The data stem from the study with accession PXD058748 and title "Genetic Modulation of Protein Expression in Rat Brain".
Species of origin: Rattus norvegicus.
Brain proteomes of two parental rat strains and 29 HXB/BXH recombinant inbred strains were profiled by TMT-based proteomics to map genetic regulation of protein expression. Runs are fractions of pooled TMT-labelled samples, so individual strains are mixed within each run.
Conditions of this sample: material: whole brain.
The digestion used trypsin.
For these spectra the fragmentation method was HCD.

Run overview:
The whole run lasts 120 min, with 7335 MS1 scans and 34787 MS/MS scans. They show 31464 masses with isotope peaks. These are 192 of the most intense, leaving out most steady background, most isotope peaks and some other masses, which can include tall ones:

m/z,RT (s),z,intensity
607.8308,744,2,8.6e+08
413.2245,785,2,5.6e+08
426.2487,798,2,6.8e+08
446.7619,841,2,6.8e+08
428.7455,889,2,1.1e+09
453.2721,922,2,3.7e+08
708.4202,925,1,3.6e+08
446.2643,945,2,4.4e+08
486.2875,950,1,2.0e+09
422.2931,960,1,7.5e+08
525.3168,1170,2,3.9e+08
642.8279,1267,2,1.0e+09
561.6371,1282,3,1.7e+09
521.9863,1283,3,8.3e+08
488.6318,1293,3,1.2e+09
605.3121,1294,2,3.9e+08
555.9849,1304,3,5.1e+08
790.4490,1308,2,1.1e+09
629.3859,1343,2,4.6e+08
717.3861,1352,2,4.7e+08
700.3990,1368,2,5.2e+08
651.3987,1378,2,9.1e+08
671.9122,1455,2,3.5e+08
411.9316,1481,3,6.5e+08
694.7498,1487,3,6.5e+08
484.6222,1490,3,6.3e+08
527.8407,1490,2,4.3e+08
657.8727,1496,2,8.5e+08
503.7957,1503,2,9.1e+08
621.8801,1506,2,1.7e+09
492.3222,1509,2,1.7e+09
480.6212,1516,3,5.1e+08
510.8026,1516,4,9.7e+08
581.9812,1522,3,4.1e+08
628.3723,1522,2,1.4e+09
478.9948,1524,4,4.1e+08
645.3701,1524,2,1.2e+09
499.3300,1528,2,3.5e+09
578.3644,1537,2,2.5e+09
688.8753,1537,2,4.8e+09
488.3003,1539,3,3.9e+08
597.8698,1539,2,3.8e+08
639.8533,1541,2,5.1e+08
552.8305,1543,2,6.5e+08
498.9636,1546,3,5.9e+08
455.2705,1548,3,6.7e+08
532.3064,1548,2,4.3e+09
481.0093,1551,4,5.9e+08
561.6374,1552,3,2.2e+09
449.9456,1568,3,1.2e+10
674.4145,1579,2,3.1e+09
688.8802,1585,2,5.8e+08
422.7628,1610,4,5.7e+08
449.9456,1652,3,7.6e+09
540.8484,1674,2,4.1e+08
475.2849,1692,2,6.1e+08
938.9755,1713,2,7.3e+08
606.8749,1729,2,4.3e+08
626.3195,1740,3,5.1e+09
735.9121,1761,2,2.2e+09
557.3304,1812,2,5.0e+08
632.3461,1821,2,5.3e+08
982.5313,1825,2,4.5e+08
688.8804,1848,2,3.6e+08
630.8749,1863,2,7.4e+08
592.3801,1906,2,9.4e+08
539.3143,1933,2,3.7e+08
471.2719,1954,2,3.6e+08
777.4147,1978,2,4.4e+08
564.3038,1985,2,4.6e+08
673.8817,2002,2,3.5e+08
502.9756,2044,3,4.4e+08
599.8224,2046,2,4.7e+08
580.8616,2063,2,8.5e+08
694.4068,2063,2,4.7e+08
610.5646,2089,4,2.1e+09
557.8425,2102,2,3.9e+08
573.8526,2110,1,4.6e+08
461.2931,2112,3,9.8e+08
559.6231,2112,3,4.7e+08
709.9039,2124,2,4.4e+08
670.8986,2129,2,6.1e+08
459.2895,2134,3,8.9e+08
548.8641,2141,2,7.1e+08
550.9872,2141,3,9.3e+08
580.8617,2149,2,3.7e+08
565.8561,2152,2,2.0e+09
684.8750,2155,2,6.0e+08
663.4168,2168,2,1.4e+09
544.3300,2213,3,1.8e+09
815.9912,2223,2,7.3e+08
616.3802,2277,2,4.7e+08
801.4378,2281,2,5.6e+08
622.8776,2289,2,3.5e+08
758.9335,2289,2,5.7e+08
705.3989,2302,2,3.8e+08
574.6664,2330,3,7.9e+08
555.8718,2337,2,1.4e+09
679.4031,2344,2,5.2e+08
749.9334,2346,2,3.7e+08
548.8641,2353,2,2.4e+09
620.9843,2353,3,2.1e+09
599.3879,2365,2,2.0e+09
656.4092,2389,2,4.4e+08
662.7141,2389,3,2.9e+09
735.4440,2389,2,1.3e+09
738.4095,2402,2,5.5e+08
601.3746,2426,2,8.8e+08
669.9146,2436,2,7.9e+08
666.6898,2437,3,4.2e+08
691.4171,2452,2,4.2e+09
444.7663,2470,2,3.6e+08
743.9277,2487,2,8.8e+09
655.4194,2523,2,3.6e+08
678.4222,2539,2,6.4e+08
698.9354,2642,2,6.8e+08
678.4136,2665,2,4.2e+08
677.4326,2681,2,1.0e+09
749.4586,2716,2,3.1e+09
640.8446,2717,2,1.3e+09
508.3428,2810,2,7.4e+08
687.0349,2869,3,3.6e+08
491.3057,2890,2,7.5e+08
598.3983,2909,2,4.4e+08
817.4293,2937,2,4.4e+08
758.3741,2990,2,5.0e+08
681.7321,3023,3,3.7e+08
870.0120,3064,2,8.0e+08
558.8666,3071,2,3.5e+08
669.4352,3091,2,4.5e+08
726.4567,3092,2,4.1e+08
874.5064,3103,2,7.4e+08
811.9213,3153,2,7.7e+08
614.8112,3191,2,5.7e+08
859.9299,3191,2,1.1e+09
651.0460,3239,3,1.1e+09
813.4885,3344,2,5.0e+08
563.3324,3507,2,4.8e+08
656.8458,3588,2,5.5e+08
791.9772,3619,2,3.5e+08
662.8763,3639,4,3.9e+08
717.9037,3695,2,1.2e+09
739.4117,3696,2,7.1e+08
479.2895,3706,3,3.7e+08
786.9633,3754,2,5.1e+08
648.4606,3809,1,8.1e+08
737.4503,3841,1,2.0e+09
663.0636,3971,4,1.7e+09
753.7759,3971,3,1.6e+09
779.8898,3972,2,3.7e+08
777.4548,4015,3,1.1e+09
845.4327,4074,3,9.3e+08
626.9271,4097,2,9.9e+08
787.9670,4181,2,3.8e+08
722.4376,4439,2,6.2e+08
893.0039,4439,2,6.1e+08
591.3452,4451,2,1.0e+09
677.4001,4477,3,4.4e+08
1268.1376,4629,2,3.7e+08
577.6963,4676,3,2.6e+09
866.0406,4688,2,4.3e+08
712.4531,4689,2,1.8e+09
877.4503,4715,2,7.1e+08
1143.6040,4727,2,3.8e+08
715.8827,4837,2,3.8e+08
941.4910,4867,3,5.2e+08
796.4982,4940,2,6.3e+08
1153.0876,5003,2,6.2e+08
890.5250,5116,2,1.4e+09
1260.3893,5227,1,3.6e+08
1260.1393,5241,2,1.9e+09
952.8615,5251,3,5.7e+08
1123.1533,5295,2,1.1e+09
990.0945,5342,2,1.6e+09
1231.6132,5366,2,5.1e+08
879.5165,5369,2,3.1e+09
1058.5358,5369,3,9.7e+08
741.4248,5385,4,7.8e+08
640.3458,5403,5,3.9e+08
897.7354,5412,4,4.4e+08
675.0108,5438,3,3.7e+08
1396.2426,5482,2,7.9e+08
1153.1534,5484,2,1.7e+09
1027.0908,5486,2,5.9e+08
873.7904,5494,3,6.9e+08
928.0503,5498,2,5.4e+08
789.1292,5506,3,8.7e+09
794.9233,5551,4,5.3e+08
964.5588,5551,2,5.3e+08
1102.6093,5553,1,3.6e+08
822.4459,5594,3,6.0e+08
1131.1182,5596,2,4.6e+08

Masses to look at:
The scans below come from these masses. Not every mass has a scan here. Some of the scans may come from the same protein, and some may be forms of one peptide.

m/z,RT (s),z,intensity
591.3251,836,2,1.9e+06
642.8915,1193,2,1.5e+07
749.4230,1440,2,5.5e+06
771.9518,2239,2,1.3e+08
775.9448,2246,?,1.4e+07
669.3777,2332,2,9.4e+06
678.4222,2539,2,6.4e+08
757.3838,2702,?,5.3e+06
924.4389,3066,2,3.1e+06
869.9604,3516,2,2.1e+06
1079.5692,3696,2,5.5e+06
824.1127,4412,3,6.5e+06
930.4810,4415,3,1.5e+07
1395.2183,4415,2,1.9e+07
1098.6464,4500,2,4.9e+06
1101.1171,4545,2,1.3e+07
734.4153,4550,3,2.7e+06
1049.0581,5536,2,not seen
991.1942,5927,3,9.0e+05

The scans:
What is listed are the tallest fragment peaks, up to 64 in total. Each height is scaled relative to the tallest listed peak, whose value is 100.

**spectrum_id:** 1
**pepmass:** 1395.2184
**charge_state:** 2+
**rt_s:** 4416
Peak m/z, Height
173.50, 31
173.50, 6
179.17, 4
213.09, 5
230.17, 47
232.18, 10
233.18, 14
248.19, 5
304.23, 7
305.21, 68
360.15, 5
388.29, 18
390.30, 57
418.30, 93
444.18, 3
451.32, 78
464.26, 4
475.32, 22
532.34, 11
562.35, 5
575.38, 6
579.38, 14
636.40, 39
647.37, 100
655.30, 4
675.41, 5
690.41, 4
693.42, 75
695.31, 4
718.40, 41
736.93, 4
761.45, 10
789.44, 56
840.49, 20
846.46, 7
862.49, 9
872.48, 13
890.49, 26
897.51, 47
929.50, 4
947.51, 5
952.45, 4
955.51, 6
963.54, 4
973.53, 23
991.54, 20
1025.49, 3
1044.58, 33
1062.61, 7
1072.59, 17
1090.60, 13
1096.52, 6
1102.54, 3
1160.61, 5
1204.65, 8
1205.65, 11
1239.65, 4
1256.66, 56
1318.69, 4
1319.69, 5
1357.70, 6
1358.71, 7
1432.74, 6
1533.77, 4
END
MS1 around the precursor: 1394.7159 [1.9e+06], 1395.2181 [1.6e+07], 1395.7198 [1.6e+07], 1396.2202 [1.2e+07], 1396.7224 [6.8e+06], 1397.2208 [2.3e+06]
Fragment ions: 451.32 (y1), 579.38 (y2), 636.40 (y3), 693.42 (y4), 840.49 (y5), 897.51 (y6), 1044.58 (y7), 1256.66 (y9), 1357.70 (y10), 418.30 (b1), 475.32 (b2), 532.34 (b3), 647.37 (b4), 718.40 (b5), 789.44 (b6), 890.49 (b7), 991.54 (b8), 1090.60 (b9), 1204.65 (b10), 1318.69 (b11), 1432.74 (b12), 1533.77 (b13), 562.35 (y2-NH3), 675.41 (y4-H2O), 872.48 (b7-H2O), 973.53 (b8-H2O), 1072.59 (b9-H2O), 390.30 (a1), 690.41 (a5), 761.45 (a6), 862.49 (a7), 963.54 (a8), 1062.61 (a9), 213.09 (PD internal), 360.15 (PDF internal), 444.18 (NNNT internal), 305.21 (tag ion), 1205.65 (b10 isotope), 1319.69 (b11 isotope), 1358.71 (y10 isotope)
Suggested sequence: [+304.2071]-IGGDAATTVNNNTPDFGFGGQK[+304.2071] [confident]

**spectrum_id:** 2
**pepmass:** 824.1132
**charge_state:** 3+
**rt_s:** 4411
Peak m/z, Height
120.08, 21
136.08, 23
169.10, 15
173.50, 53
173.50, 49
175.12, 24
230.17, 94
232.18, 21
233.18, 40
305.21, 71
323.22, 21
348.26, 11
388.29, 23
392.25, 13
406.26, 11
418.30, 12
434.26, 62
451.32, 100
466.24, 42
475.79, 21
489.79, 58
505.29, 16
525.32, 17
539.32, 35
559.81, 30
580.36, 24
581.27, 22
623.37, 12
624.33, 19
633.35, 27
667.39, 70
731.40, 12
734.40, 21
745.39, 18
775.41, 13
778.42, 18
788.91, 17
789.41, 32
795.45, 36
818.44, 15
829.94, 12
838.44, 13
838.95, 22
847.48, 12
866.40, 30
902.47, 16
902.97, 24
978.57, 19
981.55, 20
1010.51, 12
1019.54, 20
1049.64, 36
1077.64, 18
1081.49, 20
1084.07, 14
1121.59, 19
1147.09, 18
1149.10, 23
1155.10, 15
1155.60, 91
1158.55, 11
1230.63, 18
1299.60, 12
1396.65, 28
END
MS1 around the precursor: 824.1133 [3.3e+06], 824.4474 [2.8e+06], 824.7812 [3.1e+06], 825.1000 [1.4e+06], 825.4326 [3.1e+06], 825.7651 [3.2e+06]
Fragment ions: 451.32 (y1), 580.36 (y2), 667.39 (y3), 795.45 (y4), 981.55 (y6), 434.26 (b1), 505.29 (b2), 633.35 (b3), 734.40 (b4), 847.48 (b5), 559.81 (b7 2+), 624.33 (b8 2+), 745.39 (b10 2+), 788.91 (b11 2+), 838.44 (b12 2+), 902.47 (b13 2+), 1010.51 (b15 2+), 778.42 (y4-NH3), 1230.63 (b8-NH3), 406.26 (a1), 818.44 (prec-NH3 3+), 305.21 (tag ion), 789.41 (b11 2+ isotope), 838.95 (b12 2+ isotope), 902.97 (b13 2+ isotope)
Suggested sequence: [+304.2071]-EAQTLRDELESVQSEK[+304.2071] [confident]

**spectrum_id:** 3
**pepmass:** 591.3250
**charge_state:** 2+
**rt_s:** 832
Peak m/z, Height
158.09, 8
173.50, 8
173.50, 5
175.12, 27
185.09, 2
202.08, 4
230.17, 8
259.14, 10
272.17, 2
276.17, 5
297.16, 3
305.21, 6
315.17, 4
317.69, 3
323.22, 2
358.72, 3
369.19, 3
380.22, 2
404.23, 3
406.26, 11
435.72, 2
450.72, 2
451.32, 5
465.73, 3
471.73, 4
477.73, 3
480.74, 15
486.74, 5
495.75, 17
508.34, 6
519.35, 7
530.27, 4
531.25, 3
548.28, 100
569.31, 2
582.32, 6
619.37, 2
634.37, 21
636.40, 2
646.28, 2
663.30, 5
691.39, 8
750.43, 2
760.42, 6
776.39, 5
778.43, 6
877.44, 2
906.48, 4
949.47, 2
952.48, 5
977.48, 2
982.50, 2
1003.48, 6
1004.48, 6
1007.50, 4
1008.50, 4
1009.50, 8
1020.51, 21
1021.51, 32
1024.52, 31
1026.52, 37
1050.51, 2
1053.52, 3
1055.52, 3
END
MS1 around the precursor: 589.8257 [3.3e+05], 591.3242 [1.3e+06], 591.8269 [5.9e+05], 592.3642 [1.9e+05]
Fragment ions: 175.12 (y1), 276.17 (y2), 404.23 (y3), 548.28 (y5), 663.30 (y6), 776.39 (y7), 406.26 (b1), 519.35 (b2), 634.37 (b3), 691.39 (b4), 778.43 (b5), 906.48 (b6), 158.09 (y1-NH3), 259.14 (y2-NH3), 530.27 (y5-H2O), 531.25 (y5-NH3), 646.28 (y6-NH3), 760.42 (b5-H2O), 750.43 (a5), 582.32 (prec-H2O 2+), 305.21 (tag ion)
Suggested sequence: [+304.2071]-TIDGSQTR [confident]

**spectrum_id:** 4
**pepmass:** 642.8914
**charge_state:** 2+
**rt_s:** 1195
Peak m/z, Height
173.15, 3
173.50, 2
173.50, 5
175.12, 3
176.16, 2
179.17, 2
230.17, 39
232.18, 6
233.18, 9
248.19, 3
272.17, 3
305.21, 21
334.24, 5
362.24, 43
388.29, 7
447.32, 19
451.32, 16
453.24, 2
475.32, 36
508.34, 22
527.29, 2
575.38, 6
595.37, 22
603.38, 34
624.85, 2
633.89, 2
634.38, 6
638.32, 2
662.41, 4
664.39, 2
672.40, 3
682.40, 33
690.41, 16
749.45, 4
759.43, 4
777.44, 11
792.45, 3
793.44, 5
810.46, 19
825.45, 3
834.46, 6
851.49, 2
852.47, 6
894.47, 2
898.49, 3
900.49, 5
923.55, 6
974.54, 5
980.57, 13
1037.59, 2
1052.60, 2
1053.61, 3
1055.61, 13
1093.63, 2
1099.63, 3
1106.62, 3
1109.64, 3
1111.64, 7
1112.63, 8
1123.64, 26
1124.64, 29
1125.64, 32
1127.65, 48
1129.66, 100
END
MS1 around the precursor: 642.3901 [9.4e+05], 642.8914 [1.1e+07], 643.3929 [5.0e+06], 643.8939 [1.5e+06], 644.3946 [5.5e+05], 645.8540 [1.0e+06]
Fragment ions: 451.32 (y1), 508.34 (y2), 595.37 (y3), 682.40 (y4), 810.46 (y5), 923.55 (y6), 362.24 (b1), 475.32 (b2), 603.38 (b3), 690.41 (b4), 777.44 (b5), 834.46 (b6), 664.39 (y4-H2O), 792.45 (y5-H2O), 793.44 (y5-NH3), 672.40 (b4-H2O), 759.43 (b5-H2O), 334.24 (a1), 447.32 (a2), 575.38 (a3), 662.41 (a4), 749.45 (a5), 633.89 (prec-H2O 2+), 634.38 (prec-NH3 2+), 305.21 (tag ion)
Suggested sequence: [+304.2071]-GIQSSGK[+304.2071] [fairly confident] / [+304.2071]-GLQSSGK[+304.2071] [doubtful]

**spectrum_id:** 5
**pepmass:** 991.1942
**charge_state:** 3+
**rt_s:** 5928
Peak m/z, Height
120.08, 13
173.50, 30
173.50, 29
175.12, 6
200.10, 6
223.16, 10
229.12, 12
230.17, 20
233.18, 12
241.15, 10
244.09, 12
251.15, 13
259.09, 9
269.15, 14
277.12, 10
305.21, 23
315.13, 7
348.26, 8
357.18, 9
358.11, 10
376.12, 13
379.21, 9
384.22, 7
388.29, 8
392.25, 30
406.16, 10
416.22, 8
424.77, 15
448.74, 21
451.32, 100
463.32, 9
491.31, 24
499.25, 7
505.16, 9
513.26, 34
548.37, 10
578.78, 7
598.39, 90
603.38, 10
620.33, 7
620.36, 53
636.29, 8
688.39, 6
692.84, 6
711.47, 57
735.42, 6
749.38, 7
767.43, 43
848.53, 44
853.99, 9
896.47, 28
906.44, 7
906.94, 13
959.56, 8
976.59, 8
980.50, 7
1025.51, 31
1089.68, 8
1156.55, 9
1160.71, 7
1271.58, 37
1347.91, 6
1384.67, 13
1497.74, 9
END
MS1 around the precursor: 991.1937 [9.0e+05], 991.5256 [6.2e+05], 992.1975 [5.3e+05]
Fragment ions: 451.32 (y1), 598.39 (y2), 711.47 (y3), 848.53 (y4), 424.77 (y4 2+), 976.59 (y5), 1089.68 (y6), 1160.71 (y7), 392.25 (b1), 491.31 (b2), 620.36 (b3), 767.43 (b4), 896.47 (b5), 1025.51 (b6), 1156.55 (b7), 1271.58 (b8), 1384.67 (b9), 1497.74 (b10), 959.56 (y5-NH3), 463.32 (a2), 200.10 (QA internal), 223.16 (HL-CO internal), 229.12 (VE internal), 244.09 (DQ internal), 251.15 (HL internal), 259.09 (EE internal), 277.12 (EF internal), 315.13 (DQA internal), 357.18 (LDQ internal), 358.11 (EMD-H2O internal), 376.12 (EMD internal), 379.21 (LQH internal), 406.16 (EFE internal), 505.16 (EEMD internal), 120.08 (F immonium), 305.21 (tag ion)
Suggested sequence: [+304.2071]-SVEFEEMDILDQAALQHLFK[+304.2071] [confident]

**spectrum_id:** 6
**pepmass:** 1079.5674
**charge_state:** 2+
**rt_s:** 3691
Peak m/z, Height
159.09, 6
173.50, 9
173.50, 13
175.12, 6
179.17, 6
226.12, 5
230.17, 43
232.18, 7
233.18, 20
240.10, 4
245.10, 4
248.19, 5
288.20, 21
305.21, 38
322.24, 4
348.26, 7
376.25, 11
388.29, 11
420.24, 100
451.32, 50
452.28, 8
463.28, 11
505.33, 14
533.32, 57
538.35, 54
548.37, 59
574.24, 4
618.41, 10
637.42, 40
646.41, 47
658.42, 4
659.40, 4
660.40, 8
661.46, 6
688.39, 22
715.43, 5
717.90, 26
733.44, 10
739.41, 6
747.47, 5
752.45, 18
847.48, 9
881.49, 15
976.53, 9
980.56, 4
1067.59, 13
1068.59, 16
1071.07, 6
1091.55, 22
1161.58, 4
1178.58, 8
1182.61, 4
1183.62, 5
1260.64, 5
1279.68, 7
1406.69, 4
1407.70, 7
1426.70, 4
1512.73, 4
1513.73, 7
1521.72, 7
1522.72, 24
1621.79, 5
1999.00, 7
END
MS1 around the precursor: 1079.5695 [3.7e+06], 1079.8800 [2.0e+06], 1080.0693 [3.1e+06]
Fragment ions: 451.32 (y1), 538.35 (y2), 637.42 (y3), 752.45 (y4), 881.49 (y5), 980.56 (y6), 1067.59 (y7), 1182.61 (y8), 1512.73 (y11), 420.24 (b1), 533.32 (b2), 646.41 (b3), 733.44 (b4), 847.48 (b5), 976.53 (b6), 1091.55 (b7), 1178.58 (b8), 1406.69 (b10), 1521.72 (b11), 1407.70 (y10-H2O), 715.43 (b4-H2O), 505.33 (a2), 618.41 (a3), 305.21 (tag ion), 1068.59 (y7 isotope), 1183.62 (y8 isotope), 1513.73 (y11 isotope)
Suggested sequence: [+304.2071]-DLLSNEDSVEDVSK[+304.2071] [confident]

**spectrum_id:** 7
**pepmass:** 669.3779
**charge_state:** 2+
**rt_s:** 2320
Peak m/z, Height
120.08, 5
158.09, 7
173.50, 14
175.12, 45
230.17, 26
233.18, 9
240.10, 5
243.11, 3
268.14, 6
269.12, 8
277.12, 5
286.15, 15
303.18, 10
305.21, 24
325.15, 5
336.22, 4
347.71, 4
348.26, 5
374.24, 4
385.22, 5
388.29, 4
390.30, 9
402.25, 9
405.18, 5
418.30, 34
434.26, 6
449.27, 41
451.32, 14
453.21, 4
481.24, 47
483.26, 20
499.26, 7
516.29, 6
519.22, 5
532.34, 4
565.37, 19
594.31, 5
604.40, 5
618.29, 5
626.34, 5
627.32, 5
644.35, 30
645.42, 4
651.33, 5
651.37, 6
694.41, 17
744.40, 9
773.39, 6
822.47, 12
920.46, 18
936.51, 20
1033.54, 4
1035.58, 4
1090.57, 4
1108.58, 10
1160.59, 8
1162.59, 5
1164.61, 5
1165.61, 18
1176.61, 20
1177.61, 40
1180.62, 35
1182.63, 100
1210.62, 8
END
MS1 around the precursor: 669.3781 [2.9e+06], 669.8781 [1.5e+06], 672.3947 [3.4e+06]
Fragment ions: 175.12 (y1), 303.18 (y2), 402.25 (y3), 516.29 (y4), 644.35 (y5), 773.39 (y6), 920.46 (y7), 418.30 (b1), 565.37 (b2), 694.41 (b3), 822.47 (b4), 936.51 (b5), 1035.58 (b6), 158.09 (y1-NH3), 286.15 (y2-NH3), 385.22 (y3-NH3), 499.26 (y4-NH3), 627.32 (y5-NH3), 390.30 (a1), 405.18 (FEQ internal), 519.22 (FEQN internal), 120.08 (F immonium), 305.21 (tag ion)
Suggested sequence: [+304.2071]-LFEQNVQR [confident]

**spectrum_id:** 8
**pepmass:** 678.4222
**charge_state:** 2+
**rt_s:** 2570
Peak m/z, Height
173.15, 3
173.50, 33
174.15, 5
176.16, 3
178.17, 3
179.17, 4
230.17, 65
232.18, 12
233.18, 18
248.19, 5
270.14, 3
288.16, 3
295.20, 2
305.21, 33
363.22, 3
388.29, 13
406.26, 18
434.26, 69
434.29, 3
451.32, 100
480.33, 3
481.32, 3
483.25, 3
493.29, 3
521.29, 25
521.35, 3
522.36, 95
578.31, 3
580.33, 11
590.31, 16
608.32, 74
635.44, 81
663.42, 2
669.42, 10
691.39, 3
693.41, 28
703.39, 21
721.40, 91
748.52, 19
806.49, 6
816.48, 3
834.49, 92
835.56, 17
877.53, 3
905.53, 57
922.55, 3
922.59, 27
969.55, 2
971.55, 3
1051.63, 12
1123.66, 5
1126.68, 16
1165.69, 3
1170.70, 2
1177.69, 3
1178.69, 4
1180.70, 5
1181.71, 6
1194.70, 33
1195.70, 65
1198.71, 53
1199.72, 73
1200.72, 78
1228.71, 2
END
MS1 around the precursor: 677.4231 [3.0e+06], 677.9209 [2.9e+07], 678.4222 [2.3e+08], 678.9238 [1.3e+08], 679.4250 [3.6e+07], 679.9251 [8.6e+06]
Fragment ions: 451.32 (y1), 522.36 (y2), 635.44 (y3), 748.52 (y4), 835.56 (y5), 922.59 (y6), 434.26 (b1), 521.29 (b2), 608.32 (b3), 721.40 (b4), 834.49 (b5), 905.53 (b6), 434.29 (y1-NH3), 590.31 (b3-H2O), 703.39 (b4-H2O), 816.48 (b5-H2O), 406.26 (a1), 493.29 (a2), 580.33 (a3), 693.41 (a4), 806.49 (a5), 877.53 (a6), 669.42 (prec-H2O 2+), 270.14 (SSI-H2O internal), 288.16 (SSI internal), 305.21 (tag ion)
Suggested sequence: [+304.2071]-ESSILAK[+304.2071] [confident]

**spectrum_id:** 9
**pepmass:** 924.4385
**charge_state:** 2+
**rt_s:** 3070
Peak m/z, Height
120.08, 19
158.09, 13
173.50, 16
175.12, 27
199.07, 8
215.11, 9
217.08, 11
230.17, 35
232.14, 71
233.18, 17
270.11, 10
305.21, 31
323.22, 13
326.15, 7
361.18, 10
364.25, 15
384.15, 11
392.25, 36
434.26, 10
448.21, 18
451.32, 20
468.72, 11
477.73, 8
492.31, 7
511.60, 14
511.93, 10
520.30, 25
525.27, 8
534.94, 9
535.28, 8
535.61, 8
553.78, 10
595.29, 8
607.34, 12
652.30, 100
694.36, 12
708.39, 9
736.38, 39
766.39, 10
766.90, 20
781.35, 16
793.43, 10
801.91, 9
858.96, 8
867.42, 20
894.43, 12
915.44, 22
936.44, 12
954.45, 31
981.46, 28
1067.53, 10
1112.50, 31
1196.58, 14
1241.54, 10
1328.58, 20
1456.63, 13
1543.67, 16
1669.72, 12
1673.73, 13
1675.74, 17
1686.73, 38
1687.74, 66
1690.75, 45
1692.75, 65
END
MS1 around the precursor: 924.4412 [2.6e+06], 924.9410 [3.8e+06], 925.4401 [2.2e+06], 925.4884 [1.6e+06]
Fragment ions: 175.12 (y1), 232.14 (y2), 361.18 (y3), 448.21 (y4), 595.29 (y5), 652.30 (y6), 781.35 (y7), 894.43 (y8), 981.46 (y9), 1112.50 (y10), 1241.54 (y11), 1328.58 (y12), 1456.63 (y13), 392.25 (b1), 520.30 (b2), 607.34 (b3), 736.38 (b4), 867.42 (b5), 954.45 (b6), 1067.53 (b7), 1196.58 (b8), 158.09 (y1-NH3), 215.11 (y2-NH3), 936.44 (b6-H2O), 364.25 (a1), 492.31 (a2), 708.39 (a4), 915.44 (prec-H2O 2+), 199.07 (SE-H2O internal), 217.08 (SE internal), 120.08 (F immonium), 305.21 (tag ion)
Suggested sequence: [+304.2071]-SQSEMSLEGFSEGR [confident]

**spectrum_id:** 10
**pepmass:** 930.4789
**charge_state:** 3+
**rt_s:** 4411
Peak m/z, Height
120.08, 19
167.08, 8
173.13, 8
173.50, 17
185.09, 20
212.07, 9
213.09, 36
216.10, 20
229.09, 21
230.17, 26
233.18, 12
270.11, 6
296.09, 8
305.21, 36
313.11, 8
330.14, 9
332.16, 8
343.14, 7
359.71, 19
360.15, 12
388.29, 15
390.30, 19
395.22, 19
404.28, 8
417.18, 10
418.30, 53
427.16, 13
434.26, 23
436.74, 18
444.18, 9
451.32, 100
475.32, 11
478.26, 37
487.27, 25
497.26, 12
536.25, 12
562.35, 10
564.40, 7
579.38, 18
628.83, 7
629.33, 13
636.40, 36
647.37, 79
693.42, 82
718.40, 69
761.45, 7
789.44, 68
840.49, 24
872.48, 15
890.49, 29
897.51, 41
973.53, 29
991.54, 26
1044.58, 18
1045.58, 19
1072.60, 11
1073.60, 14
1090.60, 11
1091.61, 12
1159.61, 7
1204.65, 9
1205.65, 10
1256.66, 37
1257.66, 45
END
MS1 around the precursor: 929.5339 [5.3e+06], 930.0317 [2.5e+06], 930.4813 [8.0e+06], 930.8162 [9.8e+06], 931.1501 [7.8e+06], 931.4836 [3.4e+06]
Same neutral mass as scan 1, at another charge and at about the same time. Shared peaks include scan 1's y1, y2, y3, y4, y5, y6, y7 and y9.
Fragment ions: 451.32 (y1), 579.38 (y2), 636.40 (y3), 693.42 (y4), 840.49 (y5), 897.51 (y6), 1044.58 (y7), 1159.61 (y8), 1256.66 (y9), 628.83 (y9 2+), 418.30 (b1), 475.32 (b2), 647.37 (b4), 718.40 (b5), 789.44 (b6), 890.49 (b7), 991.54 (b8), 1090.60 (b9), 1204.65 (b10), 562.35 (y2-NH3), 872.48 (b7-H2O), 973.53 (b8-H2O), 1072.60 (b9-H2O), 390.30 (a1), 761.45 (a6), 185.09 (PD-CO internal), 213.09 (PD internal), 216.10 (NT internal), 229.09 (NN internal), 330.14 (NNT internal), 343.14 (NNN internal), 360.15 (PDF internal), 417.18 (PDFG internal), 444.18 (NNNT internal), 120.08 (F immonium), 305.21 (tag ion), 1045.58 (y7 isotope), 1073.60 (b9-H2O isotope), 1091.61 (b9 isotope), 1205.65 (b10 isotope), 1257.66 (y9 isotope)
Suggested sequence: [+304.2071]-IGGDAATTVNNNTPDFGFGGQK[+304.2071] [confident]

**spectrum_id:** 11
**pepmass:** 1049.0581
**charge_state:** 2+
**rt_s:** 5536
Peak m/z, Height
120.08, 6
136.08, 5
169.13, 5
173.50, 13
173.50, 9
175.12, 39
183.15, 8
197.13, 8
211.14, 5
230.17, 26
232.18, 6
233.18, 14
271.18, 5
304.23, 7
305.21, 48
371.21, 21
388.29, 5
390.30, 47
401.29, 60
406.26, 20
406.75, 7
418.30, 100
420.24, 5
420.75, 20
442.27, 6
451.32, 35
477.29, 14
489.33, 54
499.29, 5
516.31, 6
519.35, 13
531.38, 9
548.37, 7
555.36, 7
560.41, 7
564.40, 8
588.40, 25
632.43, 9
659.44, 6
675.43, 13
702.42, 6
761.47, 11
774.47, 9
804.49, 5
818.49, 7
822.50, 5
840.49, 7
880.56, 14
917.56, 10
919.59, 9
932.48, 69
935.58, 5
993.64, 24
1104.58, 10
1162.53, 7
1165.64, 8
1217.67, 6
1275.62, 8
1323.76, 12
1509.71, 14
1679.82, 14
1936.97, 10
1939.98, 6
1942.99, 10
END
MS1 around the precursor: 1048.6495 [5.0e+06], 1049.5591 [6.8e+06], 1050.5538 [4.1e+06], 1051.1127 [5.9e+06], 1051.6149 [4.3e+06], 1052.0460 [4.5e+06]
Fragment ions: 175.12 (y1), 401.29 (y3), 516.31 (y4), 932.48 (y9), 1162.53 (y11), 1275.62 (y12), 1509.71 (y14), 1679.82 (y16), 418.30 (b1), 489.33 (b2), 588.40 (b3), 675.43 (b4), 822.50 (b5), 935.58 (b6), 1165.64 (b8), 271.18 (y2-NH3), 499.29 (y4-NH3), 804.49 (b5-H2O), 390.30 (a1), 560.41 (a3), 120.08 (F immonium), 305.21 (tag ion)
Suggested sequence: [+304.2071]-IAVSFLDDGSNSADLIR [confident]

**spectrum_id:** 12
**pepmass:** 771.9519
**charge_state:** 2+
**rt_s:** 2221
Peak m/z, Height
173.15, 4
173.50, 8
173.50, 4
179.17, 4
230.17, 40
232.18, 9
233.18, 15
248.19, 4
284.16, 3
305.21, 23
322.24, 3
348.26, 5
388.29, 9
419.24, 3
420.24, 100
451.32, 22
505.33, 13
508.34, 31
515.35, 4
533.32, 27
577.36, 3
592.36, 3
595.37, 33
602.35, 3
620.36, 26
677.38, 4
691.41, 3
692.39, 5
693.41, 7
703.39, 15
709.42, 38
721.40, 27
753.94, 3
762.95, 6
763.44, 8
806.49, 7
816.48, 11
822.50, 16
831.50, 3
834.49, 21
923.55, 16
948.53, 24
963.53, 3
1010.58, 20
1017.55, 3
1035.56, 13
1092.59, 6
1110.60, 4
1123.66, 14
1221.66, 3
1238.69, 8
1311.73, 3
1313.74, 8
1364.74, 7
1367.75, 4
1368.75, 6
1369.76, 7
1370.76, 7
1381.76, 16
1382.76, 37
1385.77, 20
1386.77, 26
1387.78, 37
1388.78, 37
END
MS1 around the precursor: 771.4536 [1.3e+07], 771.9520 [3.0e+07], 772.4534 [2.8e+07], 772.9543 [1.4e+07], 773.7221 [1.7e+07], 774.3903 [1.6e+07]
Fragment ions: 451.32 (y1), 508.34 (y2), 595.37 (y3), 709.42 (y4), 822.50 (y5), 923.55 (y6), 1010.58 (y7), 1123.66 (y8), 420.24 (b1), 533.32 (b2), 620.36 (b3), 721.40 (b4), 834.49 (b5), 948.53 (b6), 1035.56 (b7), 1092.59 (b8), 577.36 (y3-H2O), 691.41 (y4-H2O), 692.39 (y4-NH3), 602.35 (b3-H2O), 703.39 (b4-H2O), 816.48 (b5-H2O), 1017.55 (b7-H2O), 505.33 (a2), 592.36 (a3), 693.41 (a4), 806.49 (a5), 762.95 (prec-H2O 2+), 763.44 (prec-NH3 2+), 305.21 (tag ion)
Suggested sequence: [+304.2071]-DISTLNSGK[+304.2071] [confident]

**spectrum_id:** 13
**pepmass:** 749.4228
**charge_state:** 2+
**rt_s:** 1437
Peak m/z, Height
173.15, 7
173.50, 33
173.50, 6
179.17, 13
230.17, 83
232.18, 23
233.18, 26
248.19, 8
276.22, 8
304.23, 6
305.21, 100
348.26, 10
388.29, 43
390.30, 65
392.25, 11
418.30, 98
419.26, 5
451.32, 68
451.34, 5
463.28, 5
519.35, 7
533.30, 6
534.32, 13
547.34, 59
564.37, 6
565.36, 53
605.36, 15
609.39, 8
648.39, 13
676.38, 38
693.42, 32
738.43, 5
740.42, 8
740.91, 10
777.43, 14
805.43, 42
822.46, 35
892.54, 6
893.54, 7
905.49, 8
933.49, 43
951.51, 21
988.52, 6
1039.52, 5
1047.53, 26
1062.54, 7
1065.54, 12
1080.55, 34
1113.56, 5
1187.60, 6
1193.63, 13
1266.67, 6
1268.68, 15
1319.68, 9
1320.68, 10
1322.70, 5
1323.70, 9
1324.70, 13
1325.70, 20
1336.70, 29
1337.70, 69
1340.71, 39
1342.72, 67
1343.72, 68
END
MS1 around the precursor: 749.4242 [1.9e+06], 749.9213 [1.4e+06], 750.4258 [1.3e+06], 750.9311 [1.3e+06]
Fragment ions: 451.32 (y1), 565.36 (y2), 693.42 (y3), 822.46 (y4), 951.51 (y5), 1080.55 (y6), 418.30 (b1), 547.34 (b2), 676.38 (b3), 805.43 (b4), 933.49 (b5), 1047.53 (b6), 1062.54 (y6-H2O), 390.30 (a1), 519.35 (a2), 648.39 (a3), 777.43 (a4), 905.49 (a5), 740.42 (prec-H2O 2+), 740.91 (prec-NH3 2+), 305.21 (tag ion)
Suggested sequence: [+304.2071]-IEEEQNK[+304.2071] [confident]

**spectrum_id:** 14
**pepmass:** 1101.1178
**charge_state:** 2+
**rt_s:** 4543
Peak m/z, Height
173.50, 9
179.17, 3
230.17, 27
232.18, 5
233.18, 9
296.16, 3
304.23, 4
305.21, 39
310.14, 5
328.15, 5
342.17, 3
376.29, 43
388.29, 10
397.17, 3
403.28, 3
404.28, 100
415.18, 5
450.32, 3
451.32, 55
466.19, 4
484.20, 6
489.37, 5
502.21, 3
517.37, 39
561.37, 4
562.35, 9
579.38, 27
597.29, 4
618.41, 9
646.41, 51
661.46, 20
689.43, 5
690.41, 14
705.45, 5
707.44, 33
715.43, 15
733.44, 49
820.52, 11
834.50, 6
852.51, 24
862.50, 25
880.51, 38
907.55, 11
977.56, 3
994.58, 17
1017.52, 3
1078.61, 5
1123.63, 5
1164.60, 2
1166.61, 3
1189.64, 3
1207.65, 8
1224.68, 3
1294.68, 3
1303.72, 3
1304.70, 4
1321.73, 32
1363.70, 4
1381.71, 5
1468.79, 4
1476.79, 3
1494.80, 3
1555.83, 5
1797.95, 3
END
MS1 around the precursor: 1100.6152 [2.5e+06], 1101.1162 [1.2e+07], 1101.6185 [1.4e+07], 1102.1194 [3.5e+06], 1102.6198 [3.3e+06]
Fragment ions: 451.32 (y1), 579.38 (y2), 707.44 (y3), 820.52 (y4), 907.55 (y5), 994.58 (y6), 1123.63 (y7), 1224.68 (y8), 1321.73 (y9), 1468.79 (y10), 1555.83 (y11), 1797.95 (y13), 404.28 (b1), 517.37 (b2), 646.41 (b3), 733.44 (b4), 880.51 (b5), 977.56 (b6), 1078.61 (b7), 1207.65 (b8), 1294.68 (b9), 1381.71 (b10), 1494.80 (b11), 561.37 (y2-H2O), 562.35 (y2-NH3), 689.43 (y3-H2O), 690.41 (y3-NH3), 1303.72 (y9-H2O), 1304.70 (y9-NH3), 715.43 (b4-H2O), 862.50 (b5-H2O), 1189.64 (b8-H2O), 1363.70 (b10-H2O), 1476.79 (b11-H2O), 376.29 (a1), 489.37 (a2), 618.41 (a3), 705.45 (a4), 852.51 (a5), 310.14 (PTE-H2O internal), 328.15 (PTE internal), 415.18 (PTES internal), 502.21 (PTESS internal), 305.21 (tag ion)
Suggested sequence: [+304.2071]-VLESFPTESSIQQK[+304.2071] [confident]

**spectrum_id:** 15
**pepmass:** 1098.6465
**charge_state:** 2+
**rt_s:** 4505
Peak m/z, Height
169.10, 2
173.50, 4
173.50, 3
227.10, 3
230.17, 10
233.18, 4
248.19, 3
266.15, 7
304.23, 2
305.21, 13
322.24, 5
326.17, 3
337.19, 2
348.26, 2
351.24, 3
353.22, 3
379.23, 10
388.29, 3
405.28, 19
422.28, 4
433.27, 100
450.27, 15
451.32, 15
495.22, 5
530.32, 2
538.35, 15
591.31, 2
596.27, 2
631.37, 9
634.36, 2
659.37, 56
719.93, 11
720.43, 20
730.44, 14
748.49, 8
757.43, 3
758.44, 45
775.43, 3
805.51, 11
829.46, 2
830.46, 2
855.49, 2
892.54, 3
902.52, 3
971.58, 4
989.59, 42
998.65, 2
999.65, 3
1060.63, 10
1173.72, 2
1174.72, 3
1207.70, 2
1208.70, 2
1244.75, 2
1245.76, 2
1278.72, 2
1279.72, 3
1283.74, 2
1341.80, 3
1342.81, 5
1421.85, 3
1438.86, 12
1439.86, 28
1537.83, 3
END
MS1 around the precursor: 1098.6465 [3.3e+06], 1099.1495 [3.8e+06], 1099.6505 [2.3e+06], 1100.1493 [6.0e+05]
Fragment ions: 451.32 (y1), 538.35 (y2), 748.49 (y4), 805.51 (y5), 892.54 (y6), 989.59 (y7), 1060.63 (y8), 1173.72 (y9), 1244.75 (y10), 1341.80 (y11), 1438.86 (y12), 719.93 (y12 2+), 433.27 (b1), 530.32 (b2), 659.37 (b3), 758.44 (b4), 855.49 (b5), 1207.70 (b9), 971.58 (y7-H2O), 405.28 (a1), 631.37 (a3), 730.44 (a4), 169.10 (PA internal), 227.10 (PE internal), 266.15 (PPA internal), 326.17 (PEV internal), 353.22 (PALA internal), 379.23 (PPAL internal), 450.27 (PPALA internal), 591.31 (PEVPPA internal), 305.21 (tag ion), 1208.70 (b9 isotope), 1245.76 (y10 isotope)
Suggested sequence: [+304.2071]-QPEVPPALAPSGPLSK[+304.2071] [confident]

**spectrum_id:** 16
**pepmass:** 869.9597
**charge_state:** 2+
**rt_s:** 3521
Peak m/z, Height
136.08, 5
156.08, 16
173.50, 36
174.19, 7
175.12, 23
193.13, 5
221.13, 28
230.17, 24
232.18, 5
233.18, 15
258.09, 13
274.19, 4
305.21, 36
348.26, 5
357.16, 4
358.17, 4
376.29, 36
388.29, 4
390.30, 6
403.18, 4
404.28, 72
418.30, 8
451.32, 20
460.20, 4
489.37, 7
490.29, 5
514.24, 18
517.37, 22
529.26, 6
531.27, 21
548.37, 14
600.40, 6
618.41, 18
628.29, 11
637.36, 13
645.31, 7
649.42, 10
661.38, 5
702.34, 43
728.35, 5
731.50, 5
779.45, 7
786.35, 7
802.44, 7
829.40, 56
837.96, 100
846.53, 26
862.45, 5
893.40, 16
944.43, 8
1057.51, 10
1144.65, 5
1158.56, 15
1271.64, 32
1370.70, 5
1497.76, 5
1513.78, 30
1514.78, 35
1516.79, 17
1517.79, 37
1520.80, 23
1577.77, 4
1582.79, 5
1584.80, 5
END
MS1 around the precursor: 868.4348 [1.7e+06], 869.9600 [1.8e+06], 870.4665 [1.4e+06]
Fragment ions: 175.12 (y1), 274.19 (y2), 531.27 (y4), 645.31 (y5), 893.40 (y7), 404.28 (b1), 517.37 (b2), 618.41 (b3), 731.50 (b4), 846.53 (b5), 514.24 (y4-NH3), 628.29 (y5-NH3), 728.35 (y6-CH4SO), 829.40 (y7-CH4SO), 944.43 (y8-CH4SO), 1057.51 (y9-CH4SO), 1158.56 (y10-CH4SO), 1271.64 (y11-CH4SO), 600.40 (b3-H2O), 1144.65 (b8-CH4SO), 376.29 (a1), 489.37 (a2), 837.96 (prec-CH4SO 2+), 357.16 (PC[+57.0215]V internal), 305.21 (tag ion)
Suggested sequence: [+304.2071]-VLTLDTM[+15.9949]NPC[+57.0215]VR [confident]

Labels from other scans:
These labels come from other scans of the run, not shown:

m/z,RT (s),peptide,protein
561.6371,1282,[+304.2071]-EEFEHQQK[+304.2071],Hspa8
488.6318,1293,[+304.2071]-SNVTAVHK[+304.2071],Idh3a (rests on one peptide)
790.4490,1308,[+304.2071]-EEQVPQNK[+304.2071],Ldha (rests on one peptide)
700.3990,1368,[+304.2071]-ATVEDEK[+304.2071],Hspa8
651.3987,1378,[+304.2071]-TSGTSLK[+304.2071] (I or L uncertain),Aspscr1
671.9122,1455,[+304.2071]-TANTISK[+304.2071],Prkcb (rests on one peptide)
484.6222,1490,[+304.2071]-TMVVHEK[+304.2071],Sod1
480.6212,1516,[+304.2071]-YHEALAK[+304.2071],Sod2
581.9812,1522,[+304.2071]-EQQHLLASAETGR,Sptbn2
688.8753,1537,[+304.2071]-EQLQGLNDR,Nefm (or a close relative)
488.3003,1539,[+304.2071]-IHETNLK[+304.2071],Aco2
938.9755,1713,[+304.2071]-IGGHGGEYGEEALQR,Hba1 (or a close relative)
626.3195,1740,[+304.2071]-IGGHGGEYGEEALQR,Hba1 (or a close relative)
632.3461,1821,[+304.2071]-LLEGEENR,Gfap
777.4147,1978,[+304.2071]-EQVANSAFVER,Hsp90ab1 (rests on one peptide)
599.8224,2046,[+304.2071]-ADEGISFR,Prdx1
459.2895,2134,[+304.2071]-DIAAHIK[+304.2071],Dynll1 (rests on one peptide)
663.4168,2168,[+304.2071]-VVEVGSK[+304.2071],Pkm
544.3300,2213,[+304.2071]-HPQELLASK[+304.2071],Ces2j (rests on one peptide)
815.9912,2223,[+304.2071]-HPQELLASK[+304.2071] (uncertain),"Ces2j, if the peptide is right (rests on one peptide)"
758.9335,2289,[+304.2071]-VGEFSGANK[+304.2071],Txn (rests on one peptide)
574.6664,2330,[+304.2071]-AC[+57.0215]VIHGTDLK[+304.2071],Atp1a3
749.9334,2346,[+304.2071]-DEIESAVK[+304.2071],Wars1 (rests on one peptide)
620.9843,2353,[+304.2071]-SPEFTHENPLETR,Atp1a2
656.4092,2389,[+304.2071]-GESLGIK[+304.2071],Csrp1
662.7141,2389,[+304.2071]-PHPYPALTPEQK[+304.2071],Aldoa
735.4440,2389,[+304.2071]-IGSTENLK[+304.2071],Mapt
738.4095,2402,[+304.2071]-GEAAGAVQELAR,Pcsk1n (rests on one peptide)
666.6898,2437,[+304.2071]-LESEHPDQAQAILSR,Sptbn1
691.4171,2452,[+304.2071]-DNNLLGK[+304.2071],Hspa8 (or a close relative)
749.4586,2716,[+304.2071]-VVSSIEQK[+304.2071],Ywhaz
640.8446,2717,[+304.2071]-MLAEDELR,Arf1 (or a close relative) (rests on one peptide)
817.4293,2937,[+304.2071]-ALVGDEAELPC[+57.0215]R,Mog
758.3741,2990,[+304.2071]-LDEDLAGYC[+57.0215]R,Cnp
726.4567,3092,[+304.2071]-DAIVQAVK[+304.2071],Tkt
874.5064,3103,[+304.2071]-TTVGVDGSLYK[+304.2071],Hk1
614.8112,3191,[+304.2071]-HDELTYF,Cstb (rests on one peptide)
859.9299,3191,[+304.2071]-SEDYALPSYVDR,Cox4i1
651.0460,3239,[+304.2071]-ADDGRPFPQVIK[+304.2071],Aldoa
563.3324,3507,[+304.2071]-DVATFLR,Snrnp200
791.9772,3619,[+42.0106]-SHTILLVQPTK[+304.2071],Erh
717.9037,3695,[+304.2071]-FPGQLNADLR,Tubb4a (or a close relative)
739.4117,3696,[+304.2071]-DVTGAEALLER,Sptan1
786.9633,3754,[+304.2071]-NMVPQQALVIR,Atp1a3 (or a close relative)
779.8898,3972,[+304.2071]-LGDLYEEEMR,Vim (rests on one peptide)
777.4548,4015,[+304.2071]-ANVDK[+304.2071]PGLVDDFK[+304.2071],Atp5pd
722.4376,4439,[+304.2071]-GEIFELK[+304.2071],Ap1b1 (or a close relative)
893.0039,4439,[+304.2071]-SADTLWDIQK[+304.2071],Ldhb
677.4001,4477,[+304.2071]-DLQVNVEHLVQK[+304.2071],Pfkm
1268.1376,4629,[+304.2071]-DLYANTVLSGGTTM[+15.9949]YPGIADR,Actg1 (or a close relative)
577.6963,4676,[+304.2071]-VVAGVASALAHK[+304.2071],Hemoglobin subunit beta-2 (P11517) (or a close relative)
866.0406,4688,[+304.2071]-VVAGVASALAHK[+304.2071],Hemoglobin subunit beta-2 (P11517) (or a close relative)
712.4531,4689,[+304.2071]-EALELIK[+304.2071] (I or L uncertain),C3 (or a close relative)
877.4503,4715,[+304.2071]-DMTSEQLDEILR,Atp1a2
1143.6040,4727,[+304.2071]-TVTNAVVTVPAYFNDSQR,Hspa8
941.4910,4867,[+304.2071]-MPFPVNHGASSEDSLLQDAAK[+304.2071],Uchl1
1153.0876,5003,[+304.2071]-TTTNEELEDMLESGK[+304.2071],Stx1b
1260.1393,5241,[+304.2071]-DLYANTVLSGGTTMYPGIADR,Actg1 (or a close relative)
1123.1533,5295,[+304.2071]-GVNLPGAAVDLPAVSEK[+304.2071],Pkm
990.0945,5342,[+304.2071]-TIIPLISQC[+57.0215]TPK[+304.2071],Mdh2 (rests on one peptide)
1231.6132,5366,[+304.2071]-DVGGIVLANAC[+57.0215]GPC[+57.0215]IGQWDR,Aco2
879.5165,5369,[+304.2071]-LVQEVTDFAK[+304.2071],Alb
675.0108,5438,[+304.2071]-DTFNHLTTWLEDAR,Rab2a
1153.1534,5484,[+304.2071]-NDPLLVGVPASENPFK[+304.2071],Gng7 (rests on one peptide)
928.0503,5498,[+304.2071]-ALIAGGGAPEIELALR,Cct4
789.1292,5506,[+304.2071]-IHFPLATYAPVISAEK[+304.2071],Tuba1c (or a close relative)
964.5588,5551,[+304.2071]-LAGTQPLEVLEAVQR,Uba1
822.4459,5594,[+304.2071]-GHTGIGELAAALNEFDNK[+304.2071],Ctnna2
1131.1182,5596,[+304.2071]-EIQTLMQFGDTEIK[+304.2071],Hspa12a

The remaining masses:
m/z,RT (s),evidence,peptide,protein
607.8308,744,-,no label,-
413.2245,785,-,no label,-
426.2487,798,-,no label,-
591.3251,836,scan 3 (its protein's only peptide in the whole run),[+304.2071]-TIDGSQTR,Uhrf2 (rests on one peptide)
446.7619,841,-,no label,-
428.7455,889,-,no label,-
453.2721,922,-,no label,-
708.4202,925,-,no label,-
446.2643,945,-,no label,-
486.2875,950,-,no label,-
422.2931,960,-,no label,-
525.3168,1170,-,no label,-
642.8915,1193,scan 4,[+304.2071]-GIQSSGK[+304.2071],Slc6a15 (or a close relative)
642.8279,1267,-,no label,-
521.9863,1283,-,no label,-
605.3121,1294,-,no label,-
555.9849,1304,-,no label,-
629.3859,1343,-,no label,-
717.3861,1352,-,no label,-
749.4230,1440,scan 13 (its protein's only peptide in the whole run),[+304.2071]-IEEEQNK[+304.2071],Zcrb1 (rests on one peptide)
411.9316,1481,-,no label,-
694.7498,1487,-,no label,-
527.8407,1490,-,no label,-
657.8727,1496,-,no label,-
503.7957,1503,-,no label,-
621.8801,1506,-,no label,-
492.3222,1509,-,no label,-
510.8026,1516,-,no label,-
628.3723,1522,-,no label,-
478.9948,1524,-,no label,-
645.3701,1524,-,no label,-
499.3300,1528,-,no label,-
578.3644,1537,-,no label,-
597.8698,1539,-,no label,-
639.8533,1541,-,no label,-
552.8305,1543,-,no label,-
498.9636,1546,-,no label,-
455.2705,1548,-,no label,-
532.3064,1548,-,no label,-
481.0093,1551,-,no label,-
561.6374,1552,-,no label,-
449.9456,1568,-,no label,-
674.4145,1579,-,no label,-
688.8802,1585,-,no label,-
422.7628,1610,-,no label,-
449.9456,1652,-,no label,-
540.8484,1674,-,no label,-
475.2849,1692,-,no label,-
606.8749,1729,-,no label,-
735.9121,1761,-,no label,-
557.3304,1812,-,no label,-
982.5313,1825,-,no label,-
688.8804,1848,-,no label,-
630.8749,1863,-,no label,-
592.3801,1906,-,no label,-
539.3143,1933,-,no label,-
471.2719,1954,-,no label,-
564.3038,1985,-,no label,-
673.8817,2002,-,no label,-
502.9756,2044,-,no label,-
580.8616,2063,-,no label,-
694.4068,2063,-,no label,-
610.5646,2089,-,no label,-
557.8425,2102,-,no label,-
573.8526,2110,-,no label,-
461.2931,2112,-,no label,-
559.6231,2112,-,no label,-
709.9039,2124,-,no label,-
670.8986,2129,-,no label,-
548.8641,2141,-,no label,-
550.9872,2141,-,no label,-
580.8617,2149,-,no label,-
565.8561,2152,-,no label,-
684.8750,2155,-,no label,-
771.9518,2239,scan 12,[+304.2071]-DISTLNSGK[+304.2071],Rpn1
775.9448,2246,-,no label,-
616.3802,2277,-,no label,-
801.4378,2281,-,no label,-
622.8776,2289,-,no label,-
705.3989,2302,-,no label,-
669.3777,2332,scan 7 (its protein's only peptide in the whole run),[+304.2071]-LFEQNVQR,Ube2m (rests on one peptide)
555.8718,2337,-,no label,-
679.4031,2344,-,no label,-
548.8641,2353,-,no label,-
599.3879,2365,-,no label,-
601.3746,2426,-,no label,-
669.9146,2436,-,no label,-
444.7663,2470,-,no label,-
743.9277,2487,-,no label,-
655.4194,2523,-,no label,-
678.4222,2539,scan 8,[+304.2071]-ESSILAK[+304.2071],Ap2a2
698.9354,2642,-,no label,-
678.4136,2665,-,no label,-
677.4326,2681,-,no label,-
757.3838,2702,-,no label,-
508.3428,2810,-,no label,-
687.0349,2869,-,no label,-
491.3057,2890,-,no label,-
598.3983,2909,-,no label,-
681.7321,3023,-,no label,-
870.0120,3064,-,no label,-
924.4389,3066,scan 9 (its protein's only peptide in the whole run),[+304.2071]-SQSEMSLEGFSEGR,Dagla (rests on one peptide)
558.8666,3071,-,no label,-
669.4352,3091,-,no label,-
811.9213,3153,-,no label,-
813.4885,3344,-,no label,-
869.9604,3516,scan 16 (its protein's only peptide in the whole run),[+304.2071]-VLTLDTM[+15.9949]NPC[+57.0215]VR,Gpt (rests on one peptide)
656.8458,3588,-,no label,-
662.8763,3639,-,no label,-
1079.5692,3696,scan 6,[+304.2071]-DLLSNEDSVEDVSK[+304.2071],Slc6a15
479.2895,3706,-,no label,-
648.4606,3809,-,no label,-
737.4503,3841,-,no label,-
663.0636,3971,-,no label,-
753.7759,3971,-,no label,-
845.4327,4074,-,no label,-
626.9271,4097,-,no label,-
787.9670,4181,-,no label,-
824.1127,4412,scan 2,[+304.2071]-EAQTLRDELESVQSEK[+304.2071],Gcc2
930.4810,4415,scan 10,[+304.2071]-IGGDAATTVNNNTPDFGFGGQK[+304.2071],Khsrp
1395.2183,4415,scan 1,[+304.2071]-IGGDAATTVNNNTPDFGFGGQK[+304.2071],Khsrp
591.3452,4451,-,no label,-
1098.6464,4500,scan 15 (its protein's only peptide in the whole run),[+304.2071]-QPEVPPALAPSGPLSK[+304.2071],P33monox (rests on one peptide)
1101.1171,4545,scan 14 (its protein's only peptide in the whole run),[+304.2071]-VLESFPTESSIQQK[+304.2071],Zyg11b (rests on one peptide)
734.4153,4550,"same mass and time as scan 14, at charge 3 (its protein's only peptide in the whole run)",[+304.2071]-VLESFPTESSIQQK[+304.2071],Zyg11b (rests on one peptide)
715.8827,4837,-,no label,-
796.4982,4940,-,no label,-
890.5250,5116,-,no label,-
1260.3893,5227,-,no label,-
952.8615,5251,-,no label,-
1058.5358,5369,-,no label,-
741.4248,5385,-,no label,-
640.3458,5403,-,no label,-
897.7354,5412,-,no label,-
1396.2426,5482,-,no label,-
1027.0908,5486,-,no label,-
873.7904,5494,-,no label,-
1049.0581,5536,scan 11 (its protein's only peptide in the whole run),[+304.2071]-IAVSFLDDGSNSADLIR,Rbm45 (rests on one peptide)
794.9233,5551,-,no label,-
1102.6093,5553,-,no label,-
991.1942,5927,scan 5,[+304.2071]-SVEFEEMDILDQAALQHLFK[+304.2071],Gale

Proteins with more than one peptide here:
- Scans 4 and 6: 2 peptides of Sodium-dependent neutral amino acid transporter B(0)AT2 (Slc6a15, Q08469). These scans cover residues 22-35 and 246-252 of its 729 residues. 1 of the peptides could also come from a close relative.